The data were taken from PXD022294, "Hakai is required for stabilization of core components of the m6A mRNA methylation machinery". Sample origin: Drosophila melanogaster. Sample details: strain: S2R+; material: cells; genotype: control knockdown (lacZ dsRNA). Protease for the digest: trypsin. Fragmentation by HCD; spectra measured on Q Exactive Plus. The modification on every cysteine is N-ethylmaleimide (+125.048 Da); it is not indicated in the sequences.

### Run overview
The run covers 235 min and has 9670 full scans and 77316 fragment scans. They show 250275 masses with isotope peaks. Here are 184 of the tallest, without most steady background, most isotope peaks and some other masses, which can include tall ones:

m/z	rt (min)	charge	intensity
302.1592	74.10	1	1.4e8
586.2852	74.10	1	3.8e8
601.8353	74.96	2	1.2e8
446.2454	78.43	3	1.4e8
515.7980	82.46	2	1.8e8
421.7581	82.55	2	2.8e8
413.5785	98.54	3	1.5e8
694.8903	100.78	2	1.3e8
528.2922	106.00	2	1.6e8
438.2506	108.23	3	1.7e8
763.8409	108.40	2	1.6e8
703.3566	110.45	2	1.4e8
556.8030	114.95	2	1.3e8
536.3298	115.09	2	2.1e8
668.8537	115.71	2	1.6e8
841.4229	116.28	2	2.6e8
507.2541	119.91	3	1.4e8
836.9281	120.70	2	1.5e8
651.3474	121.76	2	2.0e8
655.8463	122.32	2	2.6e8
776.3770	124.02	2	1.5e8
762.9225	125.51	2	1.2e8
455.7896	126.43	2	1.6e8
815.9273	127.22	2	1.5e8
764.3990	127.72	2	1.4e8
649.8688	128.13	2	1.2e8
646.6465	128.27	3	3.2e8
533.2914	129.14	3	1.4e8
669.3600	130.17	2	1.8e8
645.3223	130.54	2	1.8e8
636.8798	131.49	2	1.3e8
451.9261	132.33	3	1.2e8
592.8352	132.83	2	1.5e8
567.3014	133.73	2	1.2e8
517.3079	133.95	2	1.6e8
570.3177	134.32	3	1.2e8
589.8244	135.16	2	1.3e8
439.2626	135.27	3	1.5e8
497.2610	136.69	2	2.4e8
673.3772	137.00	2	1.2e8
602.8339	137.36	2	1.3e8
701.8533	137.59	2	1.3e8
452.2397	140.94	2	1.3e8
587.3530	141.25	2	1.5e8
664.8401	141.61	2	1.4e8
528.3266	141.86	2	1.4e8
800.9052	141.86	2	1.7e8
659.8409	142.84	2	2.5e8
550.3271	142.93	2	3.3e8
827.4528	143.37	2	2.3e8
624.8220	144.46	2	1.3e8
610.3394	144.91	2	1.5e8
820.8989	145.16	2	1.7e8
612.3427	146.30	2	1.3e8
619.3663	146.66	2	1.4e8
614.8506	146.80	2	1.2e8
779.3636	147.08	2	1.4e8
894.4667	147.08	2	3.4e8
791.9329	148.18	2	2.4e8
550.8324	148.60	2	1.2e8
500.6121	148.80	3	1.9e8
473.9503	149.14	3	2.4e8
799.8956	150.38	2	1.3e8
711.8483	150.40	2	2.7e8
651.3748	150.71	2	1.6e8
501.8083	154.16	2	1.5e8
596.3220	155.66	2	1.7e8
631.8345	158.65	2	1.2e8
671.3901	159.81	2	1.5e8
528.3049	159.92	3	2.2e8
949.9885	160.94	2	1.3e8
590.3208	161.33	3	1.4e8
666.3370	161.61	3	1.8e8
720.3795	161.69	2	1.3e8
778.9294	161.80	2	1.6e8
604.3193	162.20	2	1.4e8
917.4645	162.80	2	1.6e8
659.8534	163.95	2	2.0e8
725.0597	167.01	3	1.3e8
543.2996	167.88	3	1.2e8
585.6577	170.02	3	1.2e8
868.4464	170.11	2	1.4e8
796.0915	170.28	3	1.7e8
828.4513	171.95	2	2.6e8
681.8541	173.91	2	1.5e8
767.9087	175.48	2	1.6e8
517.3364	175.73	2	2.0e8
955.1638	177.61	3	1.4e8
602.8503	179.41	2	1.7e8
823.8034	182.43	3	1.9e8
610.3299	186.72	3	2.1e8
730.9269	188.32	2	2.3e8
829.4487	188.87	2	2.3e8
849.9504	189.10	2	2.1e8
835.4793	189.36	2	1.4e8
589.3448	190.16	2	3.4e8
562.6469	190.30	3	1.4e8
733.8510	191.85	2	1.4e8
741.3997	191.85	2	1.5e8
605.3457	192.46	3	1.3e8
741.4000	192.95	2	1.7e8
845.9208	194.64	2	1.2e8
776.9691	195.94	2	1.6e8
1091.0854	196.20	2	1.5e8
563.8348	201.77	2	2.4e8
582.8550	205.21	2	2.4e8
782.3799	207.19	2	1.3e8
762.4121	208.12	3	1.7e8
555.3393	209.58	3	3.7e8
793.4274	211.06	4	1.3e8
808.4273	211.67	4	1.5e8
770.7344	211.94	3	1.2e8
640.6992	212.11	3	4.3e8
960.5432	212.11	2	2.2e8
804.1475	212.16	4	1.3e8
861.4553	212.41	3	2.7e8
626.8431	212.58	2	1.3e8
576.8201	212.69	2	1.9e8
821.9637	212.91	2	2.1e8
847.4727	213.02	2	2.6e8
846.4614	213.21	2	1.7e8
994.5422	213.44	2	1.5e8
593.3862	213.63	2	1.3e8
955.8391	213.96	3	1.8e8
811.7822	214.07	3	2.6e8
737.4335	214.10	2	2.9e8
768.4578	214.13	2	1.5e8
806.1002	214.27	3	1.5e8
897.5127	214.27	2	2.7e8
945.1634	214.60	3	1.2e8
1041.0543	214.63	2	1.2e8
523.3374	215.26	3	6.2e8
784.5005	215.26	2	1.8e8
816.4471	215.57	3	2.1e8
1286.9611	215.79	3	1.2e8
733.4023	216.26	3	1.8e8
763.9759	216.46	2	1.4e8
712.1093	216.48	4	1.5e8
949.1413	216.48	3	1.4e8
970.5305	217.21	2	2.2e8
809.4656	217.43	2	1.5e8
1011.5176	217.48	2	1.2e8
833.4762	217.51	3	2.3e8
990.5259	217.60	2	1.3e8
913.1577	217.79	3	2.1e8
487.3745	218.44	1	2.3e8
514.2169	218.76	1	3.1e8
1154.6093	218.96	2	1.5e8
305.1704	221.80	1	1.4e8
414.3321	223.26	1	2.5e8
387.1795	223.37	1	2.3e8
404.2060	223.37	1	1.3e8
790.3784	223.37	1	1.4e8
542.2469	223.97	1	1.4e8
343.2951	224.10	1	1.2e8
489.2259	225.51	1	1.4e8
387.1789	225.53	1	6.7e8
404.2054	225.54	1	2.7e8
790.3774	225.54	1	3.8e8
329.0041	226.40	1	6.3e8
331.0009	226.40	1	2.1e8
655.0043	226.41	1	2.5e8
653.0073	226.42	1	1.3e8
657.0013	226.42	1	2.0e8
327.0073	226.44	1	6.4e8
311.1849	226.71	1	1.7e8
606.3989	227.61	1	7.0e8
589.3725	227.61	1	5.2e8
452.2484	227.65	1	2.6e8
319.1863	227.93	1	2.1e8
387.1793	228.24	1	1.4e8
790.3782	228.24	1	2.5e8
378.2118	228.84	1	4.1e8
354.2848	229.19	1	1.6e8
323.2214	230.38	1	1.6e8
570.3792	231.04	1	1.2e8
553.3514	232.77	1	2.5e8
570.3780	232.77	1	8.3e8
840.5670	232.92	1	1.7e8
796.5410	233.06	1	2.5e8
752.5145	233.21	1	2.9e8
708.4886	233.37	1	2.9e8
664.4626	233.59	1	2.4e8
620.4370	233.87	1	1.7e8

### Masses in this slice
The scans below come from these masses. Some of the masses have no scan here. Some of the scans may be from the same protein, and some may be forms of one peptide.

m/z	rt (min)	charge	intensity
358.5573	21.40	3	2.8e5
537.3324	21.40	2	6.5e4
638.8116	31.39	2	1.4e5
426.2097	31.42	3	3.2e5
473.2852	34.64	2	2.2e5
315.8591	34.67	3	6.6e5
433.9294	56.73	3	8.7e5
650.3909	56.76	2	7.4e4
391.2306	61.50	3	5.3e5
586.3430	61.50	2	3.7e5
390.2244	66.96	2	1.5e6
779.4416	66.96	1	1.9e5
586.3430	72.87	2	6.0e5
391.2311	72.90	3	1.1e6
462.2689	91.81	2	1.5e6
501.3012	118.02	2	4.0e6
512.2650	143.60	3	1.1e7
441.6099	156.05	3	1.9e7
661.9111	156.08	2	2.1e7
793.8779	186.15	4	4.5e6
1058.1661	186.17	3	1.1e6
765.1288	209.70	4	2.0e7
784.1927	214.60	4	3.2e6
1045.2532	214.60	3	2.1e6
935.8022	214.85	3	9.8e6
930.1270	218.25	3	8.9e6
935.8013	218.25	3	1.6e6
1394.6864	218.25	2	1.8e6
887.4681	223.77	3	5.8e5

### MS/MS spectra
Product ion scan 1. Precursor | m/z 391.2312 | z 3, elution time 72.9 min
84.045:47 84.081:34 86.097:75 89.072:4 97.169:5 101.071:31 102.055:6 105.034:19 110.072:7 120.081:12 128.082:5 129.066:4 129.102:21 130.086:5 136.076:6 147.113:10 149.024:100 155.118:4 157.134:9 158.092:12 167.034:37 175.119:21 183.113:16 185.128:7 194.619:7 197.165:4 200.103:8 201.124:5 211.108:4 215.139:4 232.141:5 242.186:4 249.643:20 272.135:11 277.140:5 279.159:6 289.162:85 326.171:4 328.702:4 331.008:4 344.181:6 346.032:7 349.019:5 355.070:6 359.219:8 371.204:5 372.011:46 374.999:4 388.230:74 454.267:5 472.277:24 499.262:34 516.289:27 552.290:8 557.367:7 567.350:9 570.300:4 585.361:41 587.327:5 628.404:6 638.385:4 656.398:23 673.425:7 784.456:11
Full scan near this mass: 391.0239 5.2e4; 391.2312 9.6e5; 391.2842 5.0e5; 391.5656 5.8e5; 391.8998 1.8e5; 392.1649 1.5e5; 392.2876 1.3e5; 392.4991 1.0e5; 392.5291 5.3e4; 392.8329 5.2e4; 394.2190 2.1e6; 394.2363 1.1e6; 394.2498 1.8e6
Peak labels: 84.05 immonium E-18 | 84.08 immonium K-17 | 86.10 immonium L/I | 101.07 immonium Q | 102.06 immonium E | 157.13 int(LA-28) | 158.09 y(1)-17 | 175.12 y(1) | 185.13 int(LA) | 194.62 y(4)^2 | 200.10 int(AQ) | 215.14 int(LT) | 232.14 y(2) | 242.19 b(2) | 272.14 y(3)-17 | 289.16 y(3) | 326.17 int(LTE-18) | 328.70 b(6)^2 | 344.18 int(LTE) | 371.20 y(4)-17 | 388.23 y(4) | 454.27 b(4)-18 | 472.28 b(4) | 499.26 y(5)-17 | 516.29 y(5) | 557.37 a(5) | 567.35 b(5)-18 | 570.30 y(6)-17 | 585.36 b(5) | 587.33 y(6) | 628.40 a(6) | 638.39 b(6)-18 | 656.40 b(6) | 784.46 b(7)
Best match: KLTELAQVGGR
Assignment confidence: 99%
From: C11.1, isoform A (c11.1, Q9W350)

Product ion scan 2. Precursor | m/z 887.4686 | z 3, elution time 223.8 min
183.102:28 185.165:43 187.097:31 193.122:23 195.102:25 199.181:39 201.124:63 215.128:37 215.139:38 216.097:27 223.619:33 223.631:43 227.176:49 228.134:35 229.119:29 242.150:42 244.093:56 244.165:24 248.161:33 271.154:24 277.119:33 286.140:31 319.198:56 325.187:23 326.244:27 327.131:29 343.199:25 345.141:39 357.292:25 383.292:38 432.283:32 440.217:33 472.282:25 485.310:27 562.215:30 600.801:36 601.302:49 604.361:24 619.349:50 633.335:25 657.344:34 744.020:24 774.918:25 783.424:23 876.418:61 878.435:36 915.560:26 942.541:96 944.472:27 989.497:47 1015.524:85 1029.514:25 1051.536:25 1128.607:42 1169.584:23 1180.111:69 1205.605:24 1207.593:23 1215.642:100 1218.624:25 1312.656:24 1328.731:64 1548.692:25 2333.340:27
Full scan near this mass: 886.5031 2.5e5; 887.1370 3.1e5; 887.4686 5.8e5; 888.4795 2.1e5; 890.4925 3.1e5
Peak labels: 216.10 a(2) | 244.09 b(2) | 248.16 y(2) | 319.20 y(3) | 325.19 int(QTI-18) | 327.13 b(3)-18 | 343.20 int(QTI) | 345.14 b(3) | 432.28 y(4) | 440.22 b(4)-18 | 876.42 b(8) | 989.50 b(9) | 1015.52 y(8) | 1128.61 y(9) | 1215.64 y(10) | 1328.73 y(11)
Best match: DQTIM[+15.9949]SAILQTLLSICNQLIATK with an M+1 precursor
Assignment confidence: 50%
Other candidates: DQTIM[+15.9949]SAILQ[+0.9840]TLLSICNQLIATK, probability 40%
From: C11.1, isoform A (c11.1, Q9W350)

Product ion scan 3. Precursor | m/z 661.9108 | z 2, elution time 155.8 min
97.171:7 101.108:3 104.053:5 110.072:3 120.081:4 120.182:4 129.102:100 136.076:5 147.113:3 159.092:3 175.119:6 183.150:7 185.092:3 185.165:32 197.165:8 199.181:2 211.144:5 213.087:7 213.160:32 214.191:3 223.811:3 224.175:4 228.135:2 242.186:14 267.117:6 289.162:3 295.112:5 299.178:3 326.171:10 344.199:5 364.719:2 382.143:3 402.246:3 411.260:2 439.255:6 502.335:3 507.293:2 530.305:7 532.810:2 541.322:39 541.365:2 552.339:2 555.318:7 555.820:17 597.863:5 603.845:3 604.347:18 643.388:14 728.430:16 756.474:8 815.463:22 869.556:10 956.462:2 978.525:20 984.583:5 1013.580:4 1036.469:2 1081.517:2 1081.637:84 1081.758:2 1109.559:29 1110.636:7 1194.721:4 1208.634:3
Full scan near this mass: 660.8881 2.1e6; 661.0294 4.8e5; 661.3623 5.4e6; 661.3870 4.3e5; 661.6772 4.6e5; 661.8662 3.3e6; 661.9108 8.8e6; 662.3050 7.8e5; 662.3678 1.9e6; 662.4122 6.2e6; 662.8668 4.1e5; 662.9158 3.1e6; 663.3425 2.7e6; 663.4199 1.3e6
Peak labels: 101.11 a(1) | 175.12 y(1) | 214.19 a(2) | 224.18 b(2)-18 | 242.19 b(2) | 289.16 y(2) | 326.17 int(IPD) | 402.25 y(3) | 439.26 int(IPDL) | 530.31 y(4) | 532.81 y(9)-17^2 | 541.32 y(9)^2 | 552.34 int(PDLLL) | 597.86 y(10)^2 | 643.39 y(5) | 756.47 y(6) | 869.56 y(7) | 984.58 y(8) | 1081.64 y(9) | 1194.72 y(10)
Best match: KIPDLLLQINR
Assignment confidence: 99%
From: C11.1, isoform A (c11.1, Q9W350)

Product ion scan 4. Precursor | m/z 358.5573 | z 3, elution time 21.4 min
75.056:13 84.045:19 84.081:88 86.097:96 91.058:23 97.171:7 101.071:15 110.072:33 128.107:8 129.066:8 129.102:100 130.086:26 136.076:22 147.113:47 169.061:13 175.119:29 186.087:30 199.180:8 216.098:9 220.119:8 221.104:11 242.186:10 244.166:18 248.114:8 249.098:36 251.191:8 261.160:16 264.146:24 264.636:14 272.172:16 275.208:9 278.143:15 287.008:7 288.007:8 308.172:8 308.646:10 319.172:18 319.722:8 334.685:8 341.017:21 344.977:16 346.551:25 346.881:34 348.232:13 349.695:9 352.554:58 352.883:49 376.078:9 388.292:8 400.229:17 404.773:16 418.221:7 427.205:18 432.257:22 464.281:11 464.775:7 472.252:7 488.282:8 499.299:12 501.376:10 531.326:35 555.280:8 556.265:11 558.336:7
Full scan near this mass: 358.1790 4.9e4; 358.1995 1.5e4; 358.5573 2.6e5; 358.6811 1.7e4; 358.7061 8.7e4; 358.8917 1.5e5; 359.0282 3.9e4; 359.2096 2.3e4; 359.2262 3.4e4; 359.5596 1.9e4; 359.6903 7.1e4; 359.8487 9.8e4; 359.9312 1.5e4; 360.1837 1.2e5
Peak labels: 84.05 immonium Q-17 | 84.08 immonium K-17 | 86.10 immonium L/I | 101.07 a(1) | 110.07 immonium H | 129.10 y(1)-18 | 130.09 y(1)-17 | 147.11 y(1) | 248.11 b(2)-18 | 249.10 b(2)-17 | 251.19 y(4)^2 | 275.21 y(2) | 278.14 b(5)-18^2 | 308.17 int(HLG) | 319.72 y(5)^2 | 334.69 b(6)-18^2 | 348.23 y(6)^2 | 352.55 precursor-18^3 | 352.88 precursor-17^3 | 388.29 y(3) | 400.23 b(7)^2 | 404.77 y(7)^2 | 418.22 b(4)-18 | 464.28 b(8)^2 | 501.38 y(4) | 555.28 b(5)-18 | 556.27 b(5)-17
Best match: QHLGHLIKK
Assignment confidence: 99%
From: C11.1, isoform A (c11.1, Q9W350)

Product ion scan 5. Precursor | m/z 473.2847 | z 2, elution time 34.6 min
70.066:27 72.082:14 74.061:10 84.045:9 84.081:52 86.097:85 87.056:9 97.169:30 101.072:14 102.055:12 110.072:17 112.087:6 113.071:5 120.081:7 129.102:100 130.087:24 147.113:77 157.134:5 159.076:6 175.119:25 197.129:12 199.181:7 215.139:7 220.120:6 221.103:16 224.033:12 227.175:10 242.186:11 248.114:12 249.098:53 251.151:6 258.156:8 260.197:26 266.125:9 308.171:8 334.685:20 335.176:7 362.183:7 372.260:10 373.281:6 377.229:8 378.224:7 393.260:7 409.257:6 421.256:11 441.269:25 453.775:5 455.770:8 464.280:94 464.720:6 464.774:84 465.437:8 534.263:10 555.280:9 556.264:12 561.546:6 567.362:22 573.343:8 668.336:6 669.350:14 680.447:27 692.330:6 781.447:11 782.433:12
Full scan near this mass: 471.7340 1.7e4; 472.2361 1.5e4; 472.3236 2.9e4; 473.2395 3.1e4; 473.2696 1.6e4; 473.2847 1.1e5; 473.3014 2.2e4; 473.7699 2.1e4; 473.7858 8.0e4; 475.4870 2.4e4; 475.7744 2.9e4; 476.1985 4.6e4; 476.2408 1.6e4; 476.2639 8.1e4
Compared with scan 4, this peptide measures about 128.10 Da lighter. Recurring here: scan 4's y(1). Shifted by that mass: scan 4's y(3) to 260.20 (y(2) here), y(4) to 373.28 (y(3) here).
Peak labels: 84.05 immonium Q-17 | 84.08 immonium K-17 | 86.10 immonium L/I | 101.07 a(1) | 110.07 immonium H | 129.10 y(1)-18 | 130.09 y(1)-17 | 147.11 y(1) | 199.18 int(LI-28) | 227.18 int(LI) | 242.19 y(2)-18 | 248.11 b(2)-18 | 249.10 b(2)-17 | 251.15 int(HL) | 260.20 y(2) | 266.13 b(2) | 308.17 int(HLG) | 334.69 b(6)-18^2 | 335.18 b(6)-17^2 | 362.18 b(3)-17 | 373.28 y(3) | 409.26 y(7)^2 | 421.26 int(LGHL) | 464.28 precursor-18^2 | 464.77 precursor-17^2 | 555.28 b(5)-18 | 556.26 b(5)-17 | 567.36 y(5) | 669.35 b(6)-17 | 680.45 y(6) | 781.45 b(7)-18 | 782.43 b(7)-17
Best match: QHLGHLIK
Assignment confidence: 99%
From: C11.1, isoform A (c11.1, Q9W350)

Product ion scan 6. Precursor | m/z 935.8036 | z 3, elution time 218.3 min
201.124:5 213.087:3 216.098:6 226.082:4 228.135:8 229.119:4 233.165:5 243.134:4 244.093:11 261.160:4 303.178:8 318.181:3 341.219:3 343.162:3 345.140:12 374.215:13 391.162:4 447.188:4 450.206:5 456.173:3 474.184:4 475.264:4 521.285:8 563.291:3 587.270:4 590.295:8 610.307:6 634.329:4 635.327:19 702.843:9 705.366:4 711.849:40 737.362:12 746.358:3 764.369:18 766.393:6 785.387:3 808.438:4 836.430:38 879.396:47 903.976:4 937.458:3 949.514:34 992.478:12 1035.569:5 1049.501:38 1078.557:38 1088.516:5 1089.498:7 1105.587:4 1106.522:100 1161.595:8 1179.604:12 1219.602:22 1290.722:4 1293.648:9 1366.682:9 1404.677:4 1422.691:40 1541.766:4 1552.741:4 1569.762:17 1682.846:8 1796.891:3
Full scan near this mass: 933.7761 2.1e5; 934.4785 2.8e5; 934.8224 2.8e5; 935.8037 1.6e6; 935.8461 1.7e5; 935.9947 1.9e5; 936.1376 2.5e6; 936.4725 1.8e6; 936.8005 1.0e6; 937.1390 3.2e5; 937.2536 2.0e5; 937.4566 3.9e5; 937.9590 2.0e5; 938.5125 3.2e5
Peak labels: 201.12 int(LD-28) | 216.10 int(TN) | 226.08 int(NE-18) | 228.14 int(LGG) | 229.12 int(LD) | 233.17 int(FL-28) | 243.13 int(LE) | 244.09 int(NE) | 261.16 int(FL) | 303.18 y(2) | 318.18 int(FLG) | 341.22 int(LGGL) | 343.16 int(GGLD) | 345.14 int(ETN) | 374.22 y(3) | 391.16 int(NEF) | 474.18 int(ETNE) | 475.26 b(4)-17 | 521.29 y(4) | 590.30 b(5)-17 | 610.31 y(11)^2 | 635.33 y(5) | 711.85 b(12)-17^2 | 737.36 b(6)-17 | 746.36 y(6)-18 | 764.37 y(6) | 785.39 b(13)-17^2 | 836.43 b(7)-17 | 879.40 y(7) | 949.51 b(8)-17 | 992.48 y(8) | 1049.50 y(9) | 1078.56 b(9)-17 | 1088.52 y(10)-18 | 1089.50 y(10)-17 | 1106.52 y(10) | 1179.60 b(10)-17 | 1219.60 y(11) | 1293.65 b(11)-17 | 1366.68 y(12) | 1422.69 b(12)-17 | 1569.76 b(13)-17 | 1682.85 b(14)-17 | 1796.89 b(16)-17
Best match: QLLHDFVLETNEFLGGLDENFAQR
Assignment confidence: 90%
From: C11.1, isoform A (c11.1, Q9W350)

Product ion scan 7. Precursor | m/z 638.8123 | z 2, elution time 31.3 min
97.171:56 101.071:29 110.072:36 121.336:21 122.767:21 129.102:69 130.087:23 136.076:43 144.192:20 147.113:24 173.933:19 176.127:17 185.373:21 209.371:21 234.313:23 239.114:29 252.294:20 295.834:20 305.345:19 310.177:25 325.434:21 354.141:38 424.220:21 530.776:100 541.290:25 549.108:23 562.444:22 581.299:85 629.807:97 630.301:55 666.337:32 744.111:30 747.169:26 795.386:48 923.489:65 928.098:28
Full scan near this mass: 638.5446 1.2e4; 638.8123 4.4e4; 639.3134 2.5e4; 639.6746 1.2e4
Peak labels: 110.07 immonium H | 129.10 y(1)-18 | 130.09 y(1)-17 | 136.08 immonium Y | 147.11 y(1) | 239.11 int(TH) | 310.18 y(2) | 354.14 b(3) | 424.22 y(3) | 530.78 y(8)^2 | 581.30 y(9)^2 | 629.81 precursor-18^2 | 630.30 precursor-17^2 | 666.34 y(5) | 795.39 y(6) | 923.49 y(7)
Best match: DTHKELENYK
Assignment confidence: 99%
From: C11.1, isoform A (c11.1, Q9W350)

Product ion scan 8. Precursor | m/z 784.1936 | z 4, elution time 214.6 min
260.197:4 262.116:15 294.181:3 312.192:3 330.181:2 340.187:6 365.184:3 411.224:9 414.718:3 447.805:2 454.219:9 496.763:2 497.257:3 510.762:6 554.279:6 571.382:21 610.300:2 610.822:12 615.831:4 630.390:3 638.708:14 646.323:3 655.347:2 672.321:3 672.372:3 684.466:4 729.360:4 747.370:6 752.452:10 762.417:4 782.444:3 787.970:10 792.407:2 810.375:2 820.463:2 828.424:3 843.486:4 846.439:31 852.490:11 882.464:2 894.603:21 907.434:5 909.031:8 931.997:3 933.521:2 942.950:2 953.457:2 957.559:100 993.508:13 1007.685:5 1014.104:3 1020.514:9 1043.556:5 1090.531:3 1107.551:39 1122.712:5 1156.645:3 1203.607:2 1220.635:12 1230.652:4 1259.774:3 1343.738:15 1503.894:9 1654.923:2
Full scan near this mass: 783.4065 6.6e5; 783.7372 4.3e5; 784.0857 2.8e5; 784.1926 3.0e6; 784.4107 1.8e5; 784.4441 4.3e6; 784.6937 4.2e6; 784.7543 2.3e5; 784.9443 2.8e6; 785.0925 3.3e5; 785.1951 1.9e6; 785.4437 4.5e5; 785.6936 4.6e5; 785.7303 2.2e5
Peak labels: 260.20 y(2) | 262.12 int(FN) | 294.18 int(LPT-18) | 312.19 int(LPT) | 340.19 int(PIE) | 365.18 b(6)-18^2 | 411.22 int(PIEA) | 414.72 b(7)-18^2 | 447.81 y(8)^2 | 497.26 b(8)^2 | 554.28 b(9)^2 | 571.38 y(5) | 610.30 int(PFHDL) | 610.82 b(10)^2 | 630.39 y(11)^2 | 638.71 y(17)^3 | 646.32 b(5) | 655.35 int(PIEAPF) | 684.47 y(6) | 729.36 b(6)-18 | 747.37 b(6) | 752.45 y(13)^2 | 782.44 b(7)-64 | 787.97 y(14)^2 | 828.42 b(7)-18 | 843.49 y(15)-18^2 | 846.44 b(7) | 852.49 y(15)^2 | 894.60 y(8) | 909.03 y(16)^2 | 957.56 y(17)^2 | 993.51 b(8) | 1007.69 y(9) | 1014.10 y(18)^2 | 1043.56 b(9)-64 | 1090.53 b(9)-17 | 1107.55 b(9) | 1122.71 y(10) | 1203.61 b(10)-17 | 1220.64 b(10) | 1259.77 y(11) | 1503.89 y(13)
Best match: KQIM[+15.9949]ETVFNIPIEAPFHDLPLLPTILK
Assignment confidence: 99%
From: C11.1, isoform A (c11.1, Q9W350)

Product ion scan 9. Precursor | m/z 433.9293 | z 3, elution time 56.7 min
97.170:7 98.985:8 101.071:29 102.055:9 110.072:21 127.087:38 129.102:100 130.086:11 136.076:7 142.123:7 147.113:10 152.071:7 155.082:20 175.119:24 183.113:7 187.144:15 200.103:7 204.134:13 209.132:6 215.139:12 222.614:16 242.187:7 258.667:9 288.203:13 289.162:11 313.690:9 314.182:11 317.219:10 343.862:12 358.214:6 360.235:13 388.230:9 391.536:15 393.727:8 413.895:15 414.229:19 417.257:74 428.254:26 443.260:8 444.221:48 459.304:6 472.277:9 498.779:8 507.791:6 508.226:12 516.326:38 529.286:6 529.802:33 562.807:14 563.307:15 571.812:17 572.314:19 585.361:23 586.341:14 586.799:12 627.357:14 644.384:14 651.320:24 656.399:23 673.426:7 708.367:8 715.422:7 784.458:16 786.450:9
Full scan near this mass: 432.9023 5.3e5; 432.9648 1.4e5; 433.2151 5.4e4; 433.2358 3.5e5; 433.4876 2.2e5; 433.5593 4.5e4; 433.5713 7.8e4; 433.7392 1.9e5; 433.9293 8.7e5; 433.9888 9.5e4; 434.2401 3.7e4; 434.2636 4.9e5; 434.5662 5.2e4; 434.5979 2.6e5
Compared with scan 1, the neutral mass is about 128.09 Da heavier. The peaks in common include that scan's b(2), b(4), b(5), b(6) and b(7). Shifted by that mass, divided by the ion's charge: scan 1's y(2) to 360.24 (y(3) here), y(3) to 417.26 (y(4) here), y(4) to 516.33 (y(5) here), y(4)^2 to 258.67 (y(5)^2 here), y(5) to 644.38 (y(6) here).
Peak labels: 101.07 immonium Q | 102.06 immonium E | 129.10 y(1)-18 | 130.09 y(1)-17 | 147.11 y(1) | 209.13 y(4)^2 | 242.19 b(2) | 258.67 y(5)^2 | 314.18 y(6)-17^2 | 358.21 y(7)^2 | 360.24 y(3) | 417.26 y(4) | 428.25 precursor-17^3 | 472.28 b(4) | 516.33 y(5) | 529.80 y(10)^2 | 585.36 b(5) | 586.34 y(11)^2 | 627.36 y(6)-17 | 644.38 y(6) | 656.40 b(6) | 715.42 y(7) | 784.46 b(7)
Best match: KLTELAQVGGRK
Assignment confidence: 99%
From: C11.1, isoform A (c11.1, Q9W350)

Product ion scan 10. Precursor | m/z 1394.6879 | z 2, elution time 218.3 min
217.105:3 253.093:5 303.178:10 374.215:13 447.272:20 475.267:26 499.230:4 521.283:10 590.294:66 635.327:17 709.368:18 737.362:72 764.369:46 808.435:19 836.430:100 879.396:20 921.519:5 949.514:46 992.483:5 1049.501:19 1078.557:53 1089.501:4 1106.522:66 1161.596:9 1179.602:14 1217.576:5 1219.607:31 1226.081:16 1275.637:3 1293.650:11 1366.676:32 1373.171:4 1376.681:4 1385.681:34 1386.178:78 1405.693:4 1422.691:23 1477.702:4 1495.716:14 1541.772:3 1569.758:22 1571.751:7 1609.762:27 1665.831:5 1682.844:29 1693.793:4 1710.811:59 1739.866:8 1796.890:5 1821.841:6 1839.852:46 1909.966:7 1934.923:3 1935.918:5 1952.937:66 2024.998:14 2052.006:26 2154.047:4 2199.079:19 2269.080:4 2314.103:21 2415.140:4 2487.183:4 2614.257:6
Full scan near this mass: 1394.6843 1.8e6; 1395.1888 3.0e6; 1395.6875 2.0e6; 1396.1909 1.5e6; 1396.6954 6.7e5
Relative to scan 6, this peptide measures about 17.03 Da lighter. Recurring here: scan 6's y(5), y(6), y(7), y(8), y(9), y(10), y(11) and y(12).
Peak labels: 253.09 int(HD) | 303.18 y(2) | 374.22 y(3) | 447.27 a(4) | 475.27 b(4) | 499.23 int(HDFV) | 521.28 y(4) | 590.29 b(5) | 635.33 y(5) | 709.37 a(6) | 737.36 b(6) | 764.37 y(6) | 808.44 a(7) | 836.43 b(7) | 879.40 y(7) | 921.52 a(8) | 949.51 b(8) | 992.48 y(8) | 1049.50 y(9) | 1078.56 b(9) | 1089.50 y(10)-17 | 1106.52 y(10) | 1161.60 b(10)-18 | 1179.60 b(10) | 1217.58 y(21)-17^2 | 1219.61 y(11) | 1226.08 y(21)^2 | 1275.64 b(11)-18 | 1293.65 b(11) | 1366.68 y(12) | 1385.68 precursor-18^2 | 1386.18 precursor-17^2 | 1422.69 b(12) | 1477.70 y(13)-18 | 1495.72 y(13) | 1541.77 a(13) | 1569.76 b(13) | 1609.76 y(14) | 1665.83 b(14)-17 | 1682.84 b(14) | 1693.79 y(15)-17 | 1710.81 y(15) | 1739.87 b(15) | 1796.89 b(16) | 1821.84 y(16)-18 | 1839.85 y(16) | 1909.97 b(17) | 1934.92 y(17)-18 | 1935.92 y(17)-17 | 1952.94 y(17) | 2025.00 b(18) | 2052.01 y(18) | 2154.05 b(19) | 2199.08 y(19) | 2314.10 y(20) | 2415.14 b(21) | 2614.26 b(23)
Best match: [-17.0265]-QLLHDFVLETNEFLGGLDENFAQR
Assignment confidence: 99%
From: C11.1, isoform A (c11.1, Q9W350)

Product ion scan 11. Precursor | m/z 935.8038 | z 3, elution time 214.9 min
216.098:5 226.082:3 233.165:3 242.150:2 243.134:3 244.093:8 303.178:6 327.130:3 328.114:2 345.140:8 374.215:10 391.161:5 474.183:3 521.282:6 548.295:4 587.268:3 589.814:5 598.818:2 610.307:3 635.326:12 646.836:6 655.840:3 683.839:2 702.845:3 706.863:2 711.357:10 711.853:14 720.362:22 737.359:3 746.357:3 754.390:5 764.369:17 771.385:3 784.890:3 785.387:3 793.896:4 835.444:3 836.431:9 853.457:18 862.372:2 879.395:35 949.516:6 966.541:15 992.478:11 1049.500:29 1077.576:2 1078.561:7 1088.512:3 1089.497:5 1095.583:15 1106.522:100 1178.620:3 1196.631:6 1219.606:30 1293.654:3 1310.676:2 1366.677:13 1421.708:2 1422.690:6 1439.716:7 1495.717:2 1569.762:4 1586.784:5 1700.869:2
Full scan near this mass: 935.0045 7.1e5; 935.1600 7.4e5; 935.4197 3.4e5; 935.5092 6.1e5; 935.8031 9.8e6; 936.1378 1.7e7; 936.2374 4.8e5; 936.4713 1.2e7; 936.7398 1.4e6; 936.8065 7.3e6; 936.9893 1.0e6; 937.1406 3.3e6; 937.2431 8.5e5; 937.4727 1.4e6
Same precursor as scan 6, but 3 min earlier. Recurring here: that scan's y(6), y(7), y(8), y(9), y(10), y(11), y(11)^2 and y(12).
Peak labels: 216.10 int(TN) | 226.08 int(NE-18) | 242.15 b(2) | 243.13 int(LE) | 244.09 int(NE) | 303.18 y(2) | 327.13 int(ETN-18) | 345.14 int(ETN) | 374.22 y(3) | 391.16 int(NEF) | 474.18 int(ETNE) | 521.28 y(4) | 548.30 b(9)^2 | 589.81 b(10)-18^2 | 598.82 b(10)^2 | 610.31 y(11)^2 | 635.33 y(5) | 646.84 b(11)-18^2 | 655.84 b(11)^2 | 683.84 y(12)^2 | 711.36 b(12)-18^2 | 711.85 b(12)-17^2 | 720.36 b(12)^2 | 737.36 b(6)-17 | 746.36 y(6)-18 | 754.39 b(6) | 764.37 y(6) | 784.89 b(13)-18^2 | 785.39 b(13)-17^2 | 793.90 b(13)^2 | 835.44 b(7)-18 | 836.43 b(7)-17 | 853.46 b(7) | 862.37 y(7)-17 | 879.40 y(7) | 949.52 b(8)-17 | 966.54 b(8) | 992.48 y(8) | 1049.50 y(9) | 1077.58 b(9)-18 | 1078.56 b(9)-17 | 1088.51 y(10)-18 | 1089.50 y(10)-17 | 1095.58 b(9) | 1106.52 y(10) | 1178.62 b(10)-18 | 1196.63 b(10) | 1219.61 y(11) | 1293.65 b(11)-17 | 1310.68 b(11) | 1366.68 y(12) | 1421.71 b(12)-18 | 1422.69 b(12)-17 | 1439.72 b(12) | 1495.72 y(13) | 1569.76 b(13)-17 | 1586.78 b(13)
Best match: QLLHDFVLETNEFLGGLDENFAQR
Assignment confidence: 99%
From: C11.1, isoform A (c11.1, Q9W350)

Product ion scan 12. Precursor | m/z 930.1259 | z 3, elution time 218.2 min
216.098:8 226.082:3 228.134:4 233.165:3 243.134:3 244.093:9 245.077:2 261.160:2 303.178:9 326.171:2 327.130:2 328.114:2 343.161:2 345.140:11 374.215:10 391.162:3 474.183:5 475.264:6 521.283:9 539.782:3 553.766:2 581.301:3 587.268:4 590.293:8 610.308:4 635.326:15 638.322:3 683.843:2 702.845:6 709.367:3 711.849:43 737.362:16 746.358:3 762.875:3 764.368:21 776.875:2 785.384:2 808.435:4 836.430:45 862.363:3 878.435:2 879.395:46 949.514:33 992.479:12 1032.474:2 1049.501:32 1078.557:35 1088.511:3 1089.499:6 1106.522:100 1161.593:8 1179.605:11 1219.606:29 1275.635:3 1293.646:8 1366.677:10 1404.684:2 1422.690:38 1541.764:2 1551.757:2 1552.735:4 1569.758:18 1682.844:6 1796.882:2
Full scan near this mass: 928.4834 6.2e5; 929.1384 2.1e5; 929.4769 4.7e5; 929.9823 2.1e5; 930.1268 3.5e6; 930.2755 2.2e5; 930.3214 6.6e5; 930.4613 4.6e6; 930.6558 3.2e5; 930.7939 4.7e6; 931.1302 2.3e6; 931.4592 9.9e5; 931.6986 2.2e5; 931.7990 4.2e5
The same neutral mass as scan 10, at another charge and at about the same time. Recurring here: scan 10's y(5), y(6), y(7), y(8), y(9), y(10), y(11) and y(12).
Peak labels: 216.10 int(TN) | 226.08 int(NE-18) | 228.13 int(LGG) | 233.17 int(FL-28) | 243.13 int(LE) | 244.09 int(NE) | 245.08 int(DE) | 261.16 int(FL) | 303.18 y(2) | 327.13 int(ETN-18) | 343.16 int(GGLD) | 345.14 int(ETN) | 374.22 y(3) | 391.16 int(NEF) | 474.18 int(ETNE) | 475.26 b(4) | 521.28 y(4) | 539.78 b(9)^2 | 553.77 y(10)^2 | 581.30 b(10)-18^2 | 590.29 b(5) | 610.31 y(11)^2 | 635.33 y(5) | 638.32 b(11)-18^2 | 683.84 y(12)^2 | 702.85 b(12)-18^2 | 709.37 a(6) | 711.85 b(12)^2 | 737.36 b(6) | 746.36 y(6)-18 | 764.37 y(6) | 776.88 b(13)-17^2 | 785.38 b(13)^2 | 808.44 a(7) | 836.43 b(7) | 862.36 y(7)-17 | 879.40 y(7) | 949.51 b(8) | 992.48 y(8) | 1032.47 y(9)-17 | 1049.50 y(9) | 1078.56 b(9) | 1088.51 y(10)-18 | 1089.50 y(10)-17 | 1106.52 y(10) | 1161.59 b(10)-18 | 1179.61 b(10) | 1219.61 y(11) | 1275.64 b(11)-18 | 1293.65 b(11) | 1366.68 y(12) | 1404.68 b(12)-18 | 1422.69 b(12) | 1541.76 a(13) | 1551.76 b(13)-18 | 1552.74 b(13)-17 | 1569.76 b(13) | 1682.84 b(14) | 1796.88 b(16)
Best match: [-17.0265]-QLLHDFVLETNEFLGGLDENFAQR
Assignment confidence: 99%
From: C11.1, isoform A (c11.1, Q9W350)

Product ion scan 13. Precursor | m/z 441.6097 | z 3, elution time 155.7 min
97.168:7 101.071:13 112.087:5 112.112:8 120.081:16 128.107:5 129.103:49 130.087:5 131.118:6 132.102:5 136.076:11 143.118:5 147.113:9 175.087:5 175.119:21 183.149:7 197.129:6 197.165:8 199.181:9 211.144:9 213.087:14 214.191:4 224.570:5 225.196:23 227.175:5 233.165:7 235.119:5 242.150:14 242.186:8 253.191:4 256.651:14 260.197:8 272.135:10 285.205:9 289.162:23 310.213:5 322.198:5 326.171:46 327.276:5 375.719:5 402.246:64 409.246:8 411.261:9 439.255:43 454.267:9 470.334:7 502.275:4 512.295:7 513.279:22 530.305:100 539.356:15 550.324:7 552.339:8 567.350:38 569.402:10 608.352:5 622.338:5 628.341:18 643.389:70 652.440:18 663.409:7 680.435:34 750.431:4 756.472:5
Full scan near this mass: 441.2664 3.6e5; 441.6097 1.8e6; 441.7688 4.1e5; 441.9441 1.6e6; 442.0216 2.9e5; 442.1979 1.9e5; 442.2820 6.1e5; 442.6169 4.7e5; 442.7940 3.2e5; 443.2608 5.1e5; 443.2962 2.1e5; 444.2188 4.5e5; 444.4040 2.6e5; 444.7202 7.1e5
Same neutral mass as scan 3, at another charge and at about the same time. Shared peaks include that scan's b(2), y(1), y(2), y(3), y(4), y(5) and y(6).
Peak labels: 101.07 immonium Q | 112.09 immonium R-17 | 175.12 y(1) | 183.15 int(IP-28) | 199.18 int(LL-28) | 211.14 int(IP) | 213.09 int(PD) | 214.19 a(2) | 227.18 int(LL) | 242.15 int(LQ) | 242.19 b(2) | 272.14 y(2)-17 | 289.16 y(2) | 322.20 y(5)^2 | 326.17 int(IPD) | 402.25 y(3) | 439.26 int(IPDL) | 454.27 b(4) | 512.30 y(4)-18 | 513.28 y(4)-17 | 530.31 y(4) | 539.36 a(5) | 550.32 b(5)-17 | 552.34 int(PDLLL) | 567.35 b(5) | 643.39 y(5) | 652.44 a(6) | 663.41 b(6)-17 | 680.44 b(6) | 756.47 y(6)
Best match: KIPDLLLQINR
Assignment confidence: 99%
From: C11.1, isoform A (c11.1, Q9W350)

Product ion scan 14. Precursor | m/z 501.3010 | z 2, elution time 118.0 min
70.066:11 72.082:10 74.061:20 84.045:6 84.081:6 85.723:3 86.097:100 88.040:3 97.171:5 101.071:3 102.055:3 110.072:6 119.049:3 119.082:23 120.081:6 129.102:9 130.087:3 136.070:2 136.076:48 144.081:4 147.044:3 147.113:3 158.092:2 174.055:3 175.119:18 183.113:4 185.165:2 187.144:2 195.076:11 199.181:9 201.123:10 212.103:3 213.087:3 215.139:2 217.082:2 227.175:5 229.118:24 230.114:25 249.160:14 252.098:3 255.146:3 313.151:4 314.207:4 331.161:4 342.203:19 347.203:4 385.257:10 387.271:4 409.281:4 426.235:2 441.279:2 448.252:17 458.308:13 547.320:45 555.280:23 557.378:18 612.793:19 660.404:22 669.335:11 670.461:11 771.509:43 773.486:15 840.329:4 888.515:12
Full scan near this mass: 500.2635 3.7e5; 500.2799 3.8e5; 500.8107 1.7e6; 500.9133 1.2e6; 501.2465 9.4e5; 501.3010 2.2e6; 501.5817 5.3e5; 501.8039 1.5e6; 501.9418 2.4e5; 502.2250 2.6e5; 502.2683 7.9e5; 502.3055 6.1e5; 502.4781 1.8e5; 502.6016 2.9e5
Peak labels: 72.08 immonium V | 74.06 immonium T | 86.10 immonium L/I | 88.04 immonium D | 158.09 y(1)-17 | 175.12 y(1) | 199.18 int(LI-28) | 201.12 a(2) | 227.18 int(LI) | 229.12 b(2) | 314.21 a(3) | 342.20 b(3) | 347.20 y(3) | 448.25 y(4) | 547.32 y(5) | 660.40 y(6) | 773.49 y(7) | 888.52 y(8)
Best match: IDLIVTTAR
Assignment confidence: 99%
From: C11.1, isoform A (c11.1, Q9W350)

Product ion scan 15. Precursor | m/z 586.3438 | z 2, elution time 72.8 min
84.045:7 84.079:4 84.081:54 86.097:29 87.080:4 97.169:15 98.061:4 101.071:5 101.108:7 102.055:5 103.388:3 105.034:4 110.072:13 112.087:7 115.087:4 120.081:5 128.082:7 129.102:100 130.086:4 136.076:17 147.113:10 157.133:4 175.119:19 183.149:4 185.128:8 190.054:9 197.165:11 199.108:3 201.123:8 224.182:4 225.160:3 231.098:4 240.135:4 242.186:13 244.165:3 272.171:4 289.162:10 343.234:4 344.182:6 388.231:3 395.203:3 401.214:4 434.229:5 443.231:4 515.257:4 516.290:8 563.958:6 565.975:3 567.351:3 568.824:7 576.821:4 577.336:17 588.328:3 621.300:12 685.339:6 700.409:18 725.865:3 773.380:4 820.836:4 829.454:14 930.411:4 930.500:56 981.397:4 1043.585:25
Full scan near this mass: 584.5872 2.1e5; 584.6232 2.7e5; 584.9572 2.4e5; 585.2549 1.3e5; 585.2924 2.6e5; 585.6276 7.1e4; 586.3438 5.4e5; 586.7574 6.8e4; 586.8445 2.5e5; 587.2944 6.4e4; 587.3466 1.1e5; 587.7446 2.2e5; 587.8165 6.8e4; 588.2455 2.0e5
Same neutral mass as scan 1, at another charge and at about the same time. Recurring here: that scan's b(2), y(1), y(3), y(4) and y(5).
Peak labels: 84.05 immonium E-18 | 84.08 immonium K-17 | 86.10 immonium L/I | 101.07 immonium Q | 101.11 a(1) | 102.06 immonium E | 112.09 immonium R-17 | 175.12 y(1) | 225.16 b(2)-17 | 242.19 b(2) | 289.16 y(3) | 343.23 b(3) | 344.18 int(LTE) | 388.23 y(4) | 516.29 y(5) | 567.35 b(5)-18 | 577.34 precursor-18^2 | 700.41 y(7) | 829.45 y(8) | 930.50 y(9) | 1043.59 y(10)
Best match: KLTELAQVGGR
Assignment confidence: 99%
From: C11.1, isoform A (c11.1, Q9W350)

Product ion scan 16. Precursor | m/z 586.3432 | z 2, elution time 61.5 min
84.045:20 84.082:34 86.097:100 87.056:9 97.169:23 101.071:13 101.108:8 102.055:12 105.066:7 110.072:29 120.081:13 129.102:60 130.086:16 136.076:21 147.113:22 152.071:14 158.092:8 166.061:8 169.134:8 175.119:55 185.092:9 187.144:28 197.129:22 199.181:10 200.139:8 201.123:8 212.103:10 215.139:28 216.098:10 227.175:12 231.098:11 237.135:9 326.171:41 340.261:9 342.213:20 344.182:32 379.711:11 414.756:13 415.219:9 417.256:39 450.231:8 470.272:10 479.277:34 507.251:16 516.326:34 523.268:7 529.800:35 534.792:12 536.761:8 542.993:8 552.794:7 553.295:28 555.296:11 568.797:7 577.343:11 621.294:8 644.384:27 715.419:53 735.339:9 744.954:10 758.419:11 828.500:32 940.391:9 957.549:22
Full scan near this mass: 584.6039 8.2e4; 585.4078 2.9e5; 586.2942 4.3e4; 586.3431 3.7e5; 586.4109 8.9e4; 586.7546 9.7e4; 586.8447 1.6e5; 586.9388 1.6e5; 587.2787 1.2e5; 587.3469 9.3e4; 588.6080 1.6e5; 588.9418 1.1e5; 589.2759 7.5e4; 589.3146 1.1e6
Against scan 9, this peptide measures about 128.09 Da lighter. The peaks in common include that scan's y(1), y(4), y(5), y(6), y(7) and y(10)^2. Shifted by that mass: scan 9's b(4) to 344.18 (b(3) here).
Peak labels: 84.05 immonium E-18 | 84.08 immonium K-17 | 86.10 immonium L/I | 101.07 immonium Q | 101.11 immonium K | 102.06 immonium E | 129.10 y(1)-18 | 130.09 y(1)-17 | 147.11 y(1) | 187.14 a(2) | 197.13 b(2)-18 | 215.14 b(2) | 231.10 int(TE) | 326.17 b(3)-18 | 344.18 b(3) | 414.76 y(8)^2 | 415.22 int(TELA) | 417.26 y(4) | 470.27 y(9)-18^2 | 479.28 y(9)^2 | 516.33 y(5) | 529.80 y(10)^2 | 577.34 precursor-18^2 | 644.38 y(6) | 715.42 y(7) | 828.50 y(8) | 957.55 y(9)
Best match: LTELAQVGGRK
Assignment confidence: 99%
From: C11.1, isoform A (c11.1, Q9W350)

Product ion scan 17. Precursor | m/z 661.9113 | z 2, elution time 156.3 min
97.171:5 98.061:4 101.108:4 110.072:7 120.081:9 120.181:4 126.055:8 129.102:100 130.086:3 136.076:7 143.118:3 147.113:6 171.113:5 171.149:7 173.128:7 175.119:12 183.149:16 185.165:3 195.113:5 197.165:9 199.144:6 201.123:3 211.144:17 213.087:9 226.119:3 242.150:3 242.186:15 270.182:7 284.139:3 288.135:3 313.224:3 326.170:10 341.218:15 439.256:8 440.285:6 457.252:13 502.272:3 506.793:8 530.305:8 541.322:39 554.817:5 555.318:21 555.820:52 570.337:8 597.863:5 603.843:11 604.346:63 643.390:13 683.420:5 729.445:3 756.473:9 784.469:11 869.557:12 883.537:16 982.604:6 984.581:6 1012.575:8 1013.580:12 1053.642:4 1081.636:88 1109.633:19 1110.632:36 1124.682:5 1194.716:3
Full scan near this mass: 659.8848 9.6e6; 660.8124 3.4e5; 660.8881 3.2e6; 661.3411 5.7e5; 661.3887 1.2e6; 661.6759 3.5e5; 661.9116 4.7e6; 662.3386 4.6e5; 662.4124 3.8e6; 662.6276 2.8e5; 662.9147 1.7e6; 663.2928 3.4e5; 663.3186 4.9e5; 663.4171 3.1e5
The same neutral mass as scan 13, at another charge. Recurring here: that scan's b(2), y(1), y(4), y(5) and y(6).
Peak labels: 101.11 a(1) | 175.12 y(1) | 242.19 b(2) | 326.17 int(IPD) | 439.26 int(IPDL) | 530.31 y(4) | 541.32 y(9)^2 | 597.86 y(10)^2 | 643.39 y(5) | 756.47 y(6) | 869.56 y(7) | 984.58 y(8) | 1081.64 y(9) | 1194.72 y(10)
Best match: KIPDLLLQINR
Assignment confidence: 99%
From: C11.1, isoform A (c11.1, Q9W350)

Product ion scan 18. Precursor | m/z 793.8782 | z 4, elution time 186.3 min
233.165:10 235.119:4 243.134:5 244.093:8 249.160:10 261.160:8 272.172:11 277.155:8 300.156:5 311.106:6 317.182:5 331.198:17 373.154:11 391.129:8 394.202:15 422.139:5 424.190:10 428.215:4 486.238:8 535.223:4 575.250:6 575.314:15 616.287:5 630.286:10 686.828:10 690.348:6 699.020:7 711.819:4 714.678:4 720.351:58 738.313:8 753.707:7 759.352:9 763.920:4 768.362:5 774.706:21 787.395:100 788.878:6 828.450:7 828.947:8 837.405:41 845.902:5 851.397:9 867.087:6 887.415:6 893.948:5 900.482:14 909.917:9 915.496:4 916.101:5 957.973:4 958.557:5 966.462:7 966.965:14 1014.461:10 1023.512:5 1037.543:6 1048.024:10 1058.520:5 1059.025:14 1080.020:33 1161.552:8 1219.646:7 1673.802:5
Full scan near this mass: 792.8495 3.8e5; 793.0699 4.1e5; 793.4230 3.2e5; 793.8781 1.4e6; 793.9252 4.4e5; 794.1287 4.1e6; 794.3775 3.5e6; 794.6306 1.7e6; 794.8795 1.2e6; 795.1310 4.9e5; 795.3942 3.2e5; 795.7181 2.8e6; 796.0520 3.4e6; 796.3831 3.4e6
Peak labels: 235.12 int(PH) | 244.09 int(DQ) | 249.16 int(YL-28) | 277.16 int(YL) | 300.16 b(3) | 311.11 int(M[+15.9949]Y) | 373.15 int(PM[+15.9949]Q) | 391.13 int(DQM[+15.9949]) | 394.20 y(7)^2 | 424.19 int(M[+15.9949]YL) | 428.22 b(4) | 486.24 int(PM[+15.9949]QL) | 575.25 b(5) | 575.31 y(5) | 690.35 y(6) | 720.35 y(12)^2 | 738.31 b(6) | 774.71 y(19)^3 | 787.40 y(7) | 788.88 y(13)^2 | 837.41 y(14)^2 | 851.40 b(7) | 893.95 y(15)^2 | 900.48 y(8) | 957.97 y(16)^2 | 1014.46 b(8) | 1037.54 y(9) | 1048.02 y(18)-64^2 | 1080.02 y(18)^2 | 1161.55 y(19)^2 | 1673.80 y(14)
Best match: LADQM[+15.9949]YLYPM[+15.9949]QLPHSEWHLPDLSAER
Assignment confidence: 99%
From: C11.1, isoform A (c11.1, Q9W350)

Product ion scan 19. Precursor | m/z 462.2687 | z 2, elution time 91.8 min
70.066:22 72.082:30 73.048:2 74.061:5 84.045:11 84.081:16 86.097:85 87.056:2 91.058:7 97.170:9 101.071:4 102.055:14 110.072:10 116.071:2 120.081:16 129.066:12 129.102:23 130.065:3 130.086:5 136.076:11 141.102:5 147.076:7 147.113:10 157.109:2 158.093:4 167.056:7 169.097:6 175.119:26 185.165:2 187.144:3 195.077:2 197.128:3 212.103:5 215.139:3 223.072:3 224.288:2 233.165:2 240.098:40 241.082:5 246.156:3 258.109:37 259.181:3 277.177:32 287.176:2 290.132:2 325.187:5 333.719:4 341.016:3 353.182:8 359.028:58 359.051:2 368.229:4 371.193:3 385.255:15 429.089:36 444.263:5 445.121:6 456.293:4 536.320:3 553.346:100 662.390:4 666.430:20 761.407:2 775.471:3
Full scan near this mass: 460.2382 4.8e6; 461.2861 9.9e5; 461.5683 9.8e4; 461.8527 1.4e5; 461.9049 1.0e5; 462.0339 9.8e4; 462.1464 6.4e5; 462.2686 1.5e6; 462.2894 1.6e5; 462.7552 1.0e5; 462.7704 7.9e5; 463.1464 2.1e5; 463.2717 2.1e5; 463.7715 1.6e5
Peak labels: 70.07 immonium P | 84.05 immonium E-18 | 86.10 immonium L/I | 101.07 immonium Q | 102.06 a(1) | 141.10 int(PA-28) | 157.11 y(1)-18 | 158.09 y(1)-17 | 169.10 int(PA) | 175.12 y(1) | 240.10 b(2)-18 | 241.08 b(2)-17 | 258.11 b(2) | 277.18 y(5)^2 | 333.72 y(6)^2 | 353.18 b(3)-18 | 368.23 y(3)-17 | 371.19 b(3) | 385.26 y(3) | 456.29 y(4) | 536.32 y(5)-17 | 553.35 y(5) | 666.43 y(6)
Best match: EQLPAPLR
Assignment confidence: 99%
From: C11.1, isoform A (c11.1, Q9W350)

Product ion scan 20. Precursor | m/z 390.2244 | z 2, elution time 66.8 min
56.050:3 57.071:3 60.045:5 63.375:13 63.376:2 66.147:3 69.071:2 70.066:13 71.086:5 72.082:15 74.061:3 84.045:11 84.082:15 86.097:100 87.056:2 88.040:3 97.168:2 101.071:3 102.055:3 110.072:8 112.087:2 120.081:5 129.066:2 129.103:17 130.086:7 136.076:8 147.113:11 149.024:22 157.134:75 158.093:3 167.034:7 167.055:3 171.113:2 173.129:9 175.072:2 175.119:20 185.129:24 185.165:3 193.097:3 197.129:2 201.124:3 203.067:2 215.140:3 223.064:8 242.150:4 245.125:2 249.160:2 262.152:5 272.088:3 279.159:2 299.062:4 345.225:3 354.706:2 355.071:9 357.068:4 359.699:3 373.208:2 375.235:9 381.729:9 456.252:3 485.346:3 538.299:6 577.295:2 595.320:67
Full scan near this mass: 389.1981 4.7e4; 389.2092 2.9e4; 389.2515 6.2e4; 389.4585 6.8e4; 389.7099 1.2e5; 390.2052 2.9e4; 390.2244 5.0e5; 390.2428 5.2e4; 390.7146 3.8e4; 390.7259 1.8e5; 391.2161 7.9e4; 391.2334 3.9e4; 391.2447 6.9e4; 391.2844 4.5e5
Peak labels: 60.05 immonium S | 86.10 immonium L/I | 112.09 immonium R-17 | 136.08 immonium Y | 157.13 a(2) | 158.09 y(1)-17 | 171.11 int(LG) | 173.13 int(IS-28) | 175.12 y(1) | 185.13 b(2) | 201.12 int(IS) | 242.15 b(3) | 245.13 y(2)-17 | 262.15 y(2) | 354.71 y(6)^2 | 375.24 y(3) | 538.30 y(4) | 595.32 y(5)
Best match: ALGYISR
Assignment confidence: 99%
From: C11.1, isoform A (c11.1, Q9W350)

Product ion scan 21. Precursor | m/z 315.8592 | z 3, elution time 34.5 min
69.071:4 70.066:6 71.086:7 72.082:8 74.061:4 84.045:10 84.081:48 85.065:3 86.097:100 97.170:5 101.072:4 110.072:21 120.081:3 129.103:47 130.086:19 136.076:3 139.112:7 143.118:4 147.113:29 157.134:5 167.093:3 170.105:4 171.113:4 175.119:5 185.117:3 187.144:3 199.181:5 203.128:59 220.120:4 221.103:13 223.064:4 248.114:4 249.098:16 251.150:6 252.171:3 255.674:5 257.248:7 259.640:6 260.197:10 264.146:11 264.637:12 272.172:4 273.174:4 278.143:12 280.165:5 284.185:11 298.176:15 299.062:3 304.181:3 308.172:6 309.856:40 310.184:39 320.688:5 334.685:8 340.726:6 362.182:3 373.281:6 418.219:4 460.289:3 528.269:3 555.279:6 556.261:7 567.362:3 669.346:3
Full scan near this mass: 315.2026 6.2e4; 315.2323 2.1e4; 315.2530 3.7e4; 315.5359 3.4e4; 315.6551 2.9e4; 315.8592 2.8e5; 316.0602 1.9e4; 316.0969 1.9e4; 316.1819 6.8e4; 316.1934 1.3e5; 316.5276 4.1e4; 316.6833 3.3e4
The same neutral mass as scan 5, in a different charge state and at about the same time. The peaks in common include that scan's y(1), y(2), y(3) and y(5).
Peak labels: 74.06 y(1)^2 | 84.05 immonium Q-17 | 84.08 immonium K-17 | 86.10 immonium L/I | 101.07 a(1) | 110.07 immonium H | 129.10 y(1)-18 | 130.09 y(1)-17 | 143.12 int(LG-28) | 147.11 y(1) | 171.11 int(LG) | 187.14 y(3)^2 | 248.11 b(2)-18 | 249.10 b(2)-17 | 251.15 int(HL) | 255.67 y(4)^2 | 260.20 y(2) | 273.17 y(7)^3 | 278.14 b(5)-18^2 | 284.19 y(5)^2 | 308.17 int(HLG) | 309.86 precursor-18^3 | 310.18 precursor-17^3 | 334.69 b(6)-18^2 | 340.73 y(6)^2 | 362.18 b(3)-17 | 373.28 y(3) | 418.22 b(4)-18 | 555.28 b(5)-18 | 556.26 b(5)-17 | 567.36 y(5) | 669.35 b(6)-17
Best match: QHLGHLIK
Assignment confidence: 99%
From: C11.1, isoform A (c11.1, Q9W350)

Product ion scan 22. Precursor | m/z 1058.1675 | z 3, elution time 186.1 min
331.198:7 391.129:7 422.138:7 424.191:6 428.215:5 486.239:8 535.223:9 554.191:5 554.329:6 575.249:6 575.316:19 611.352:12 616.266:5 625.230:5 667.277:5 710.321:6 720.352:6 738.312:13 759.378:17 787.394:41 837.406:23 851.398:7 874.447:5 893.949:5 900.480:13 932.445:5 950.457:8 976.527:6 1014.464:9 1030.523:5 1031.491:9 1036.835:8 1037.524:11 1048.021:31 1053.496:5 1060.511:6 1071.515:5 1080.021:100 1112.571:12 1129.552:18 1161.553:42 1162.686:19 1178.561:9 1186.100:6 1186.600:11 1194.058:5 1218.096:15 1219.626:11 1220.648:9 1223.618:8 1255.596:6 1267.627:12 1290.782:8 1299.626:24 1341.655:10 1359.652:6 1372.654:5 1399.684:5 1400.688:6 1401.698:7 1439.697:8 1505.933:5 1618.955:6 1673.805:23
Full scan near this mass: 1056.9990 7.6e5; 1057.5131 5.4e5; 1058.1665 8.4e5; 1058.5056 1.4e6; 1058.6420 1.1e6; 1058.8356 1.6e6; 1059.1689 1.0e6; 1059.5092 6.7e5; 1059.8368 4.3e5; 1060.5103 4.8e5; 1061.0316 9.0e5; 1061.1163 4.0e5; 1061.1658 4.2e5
The same neutral mass as scan 18, at another charge and at about the same time. Shared peaks include that scan's y(7), y(8), y(12)^2, y(14), y(14)^2, y(15)^2, y(18)^2 and y(19)^2.
Peak labels: 391.13 int(DQM[+15.9949]) | 424.19 int(M[+15.9949]YL) | 428.22 b(4) | 486.24 int(PM[+15.9949]QL) | 554.19 int(DQM[+15.9949]Y) | 575.25 b(5) | 575.32 y(5) | 710.32 a(6) | 720.35 y(12)^2 | 738.31 b(6) | 787.39 y(7) | 837.41 y(14)^2 | 851.40 b(7) | 893.95 y(15)^2 | 900.48 y(8) | 950.46 b(8)-64 | 1014.46 b(8) | 1031.49 y(17)^2 | 1036.84 precursor-64^3 | 1048.02 y(18)-64^2 | 1071.52 y(18)-17^2 | 1080.02 y(18)^2 | 1129.55 y(19)-64^2 | 1161.55 y(19)^2 | 1186.10 y(20)-64^2 | 1186.60 y(20)-64^2 13C | 1218.10 y(20)^2 | 1223.62 y(10) | 1267.63 y(21)-64^2 | 1299.63 y(21)^2 | 1439.70 y(12) | 1673.81 y(14)
Best match: LADQM[+15.9949]YLYPM[+15.9949]QLPHSEWHLPDLSAER
Assignment confidence: 99%
From: C11.1, isoform A (c11.1, Q9W350)
Likely interfering peptide: LLSALSLQKPVLLEGPPGVGK (2+, m/z 1058.64): 554.33 y(6) | 611.35 y(7) | 1162.69 y(12) | 1290.78 y(13) | 1505.93 b(14) | 1618.96 y(16)

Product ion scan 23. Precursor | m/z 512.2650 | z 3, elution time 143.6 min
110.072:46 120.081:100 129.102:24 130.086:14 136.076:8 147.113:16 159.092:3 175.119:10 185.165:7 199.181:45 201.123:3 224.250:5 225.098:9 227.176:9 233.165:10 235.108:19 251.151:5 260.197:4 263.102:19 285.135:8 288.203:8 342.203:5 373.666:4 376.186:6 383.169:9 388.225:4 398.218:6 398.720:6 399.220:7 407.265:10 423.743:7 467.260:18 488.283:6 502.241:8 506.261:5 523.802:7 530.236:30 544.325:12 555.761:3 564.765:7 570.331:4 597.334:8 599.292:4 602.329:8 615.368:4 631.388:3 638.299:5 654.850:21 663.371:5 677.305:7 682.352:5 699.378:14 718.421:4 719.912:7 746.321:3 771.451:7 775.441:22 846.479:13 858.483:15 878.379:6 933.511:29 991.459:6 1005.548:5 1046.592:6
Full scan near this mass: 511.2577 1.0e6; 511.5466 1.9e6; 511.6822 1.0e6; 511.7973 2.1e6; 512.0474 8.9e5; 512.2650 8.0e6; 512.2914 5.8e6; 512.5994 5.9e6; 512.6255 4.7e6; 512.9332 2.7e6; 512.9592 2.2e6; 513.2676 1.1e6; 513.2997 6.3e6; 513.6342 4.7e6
Peak labels: 110.07 immonium H | 120.08 immonium F | 129.10 y(1)-18 | 130.09 y(1)-17 | 147.11 y(1) | 225.10 b(2) | 235.11 int(FS) | 251.15 int(LH) | 260.20 y(2) | 285.14 int(HF) | 373.67 b(7)-18^2 | 383.17 b(4) | 398.22 int(LHF) | 407.27 y(3) | 502.24 a(5) | 506.26 precursor-18^3 | 530.24 b(5) | 544.33 y(4) | 555.76 b(10)-18^2 | 564.77 b(10)^2 | 638.30 b(11)^2 | 677.31 b(6) | 746.32 b(7)-18 | 771.45 y(6) | 858.48 y(7) | 878.38 b(8) | 991.46 b(9) | 1005.55 y(8)
Best match: HSTGFFSNLHFIK
Assignment confidence: 99%
From: C11.1, isoform A (c11.1, Q9W350)

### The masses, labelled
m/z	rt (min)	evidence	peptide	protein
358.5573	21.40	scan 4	QHLGHLIKK	c11.1
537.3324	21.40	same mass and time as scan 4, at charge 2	QHLGHLIKK	c11.1
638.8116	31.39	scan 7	DTHKELENYK	c11.1
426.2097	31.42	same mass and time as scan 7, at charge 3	DTHKELENYK	c11.1
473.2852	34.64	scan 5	QHLGHLIK	c11.1
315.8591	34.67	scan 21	QHLGHLIK	c11.1
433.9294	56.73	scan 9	KLTELAQVGGRK	c11.1
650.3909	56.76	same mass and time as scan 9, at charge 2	KLTELAQVGGRK	c11.1
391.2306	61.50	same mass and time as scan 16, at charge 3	LTELAQVGGRK	c11.1
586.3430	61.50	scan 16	LTELAQVGGRK	c11.1
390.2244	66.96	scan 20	ALGYISR	c11.1
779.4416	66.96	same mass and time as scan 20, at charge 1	ALGYISR	c11.1
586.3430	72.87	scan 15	KLTELAQVGGR	c11.1
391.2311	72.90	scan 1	KLTELAQVGGR	c11.1
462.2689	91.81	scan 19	EQLPAPLR	c11.1
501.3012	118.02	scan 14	IDLIVTTAR	c11.1
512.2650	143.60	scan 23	HSTGFFSNLHFIK	c11.1
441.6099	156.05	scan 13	KIPDLLLQINR	c11.1
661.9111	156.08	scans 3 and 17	KIPDLLLQINR	c11.1
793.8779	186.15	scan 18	LADQM[+15.9949]YLYPM[+15.9949]QLPHSEWHLPDLSAER	c11.1
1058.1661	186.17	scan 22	LADQM[+15.9949]YLYPM[+15.9949]QLPHSEWHLPDLSAER	c11.1
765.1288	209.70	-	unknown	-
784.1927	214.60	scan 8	KQIM[+15.9949]ETVFNIPIEAPFHDLPLLPTILK	c11.1
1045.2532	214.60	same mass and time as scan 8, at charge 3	KQIM[+15.9949]ETVFNIPIEAPFHDLPLLPTILK	c11.1
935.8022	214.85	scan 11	QLLHDFVLETNEFLGGLDENFAQR	c11.1
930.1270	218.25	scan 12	[-17.0265]-QLLHDFVLETNEFLGGLDENFAQR	c11.1
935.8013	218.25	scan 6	QLLHDFVLETNEFLGGLDENFAQR	c11.1
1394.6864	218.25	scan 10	[-17.0265]-QLLHDFVLETNEFLGGLDENFAQR	c11.1
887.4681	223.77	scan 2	DQTIM[+15.9949]SAILQTLLSICNQLIATK with an M+1 precursor (uncertain)	c11.1

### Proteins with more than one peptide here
- Scans 1, 2, 3, 4, 5, 6, 7, 8, 9, 10, 11, 12, 13, 14, 15, 16, 17, 18, 19, 20, 21, 22 and 23: 15 peptides of C11.1, isoform A (c11.1, Q9W350). These scans cover residues 638-648, 654-677, 682-707, 731-739, 762-811, 855-885 and 888-914 of its 1742 residues.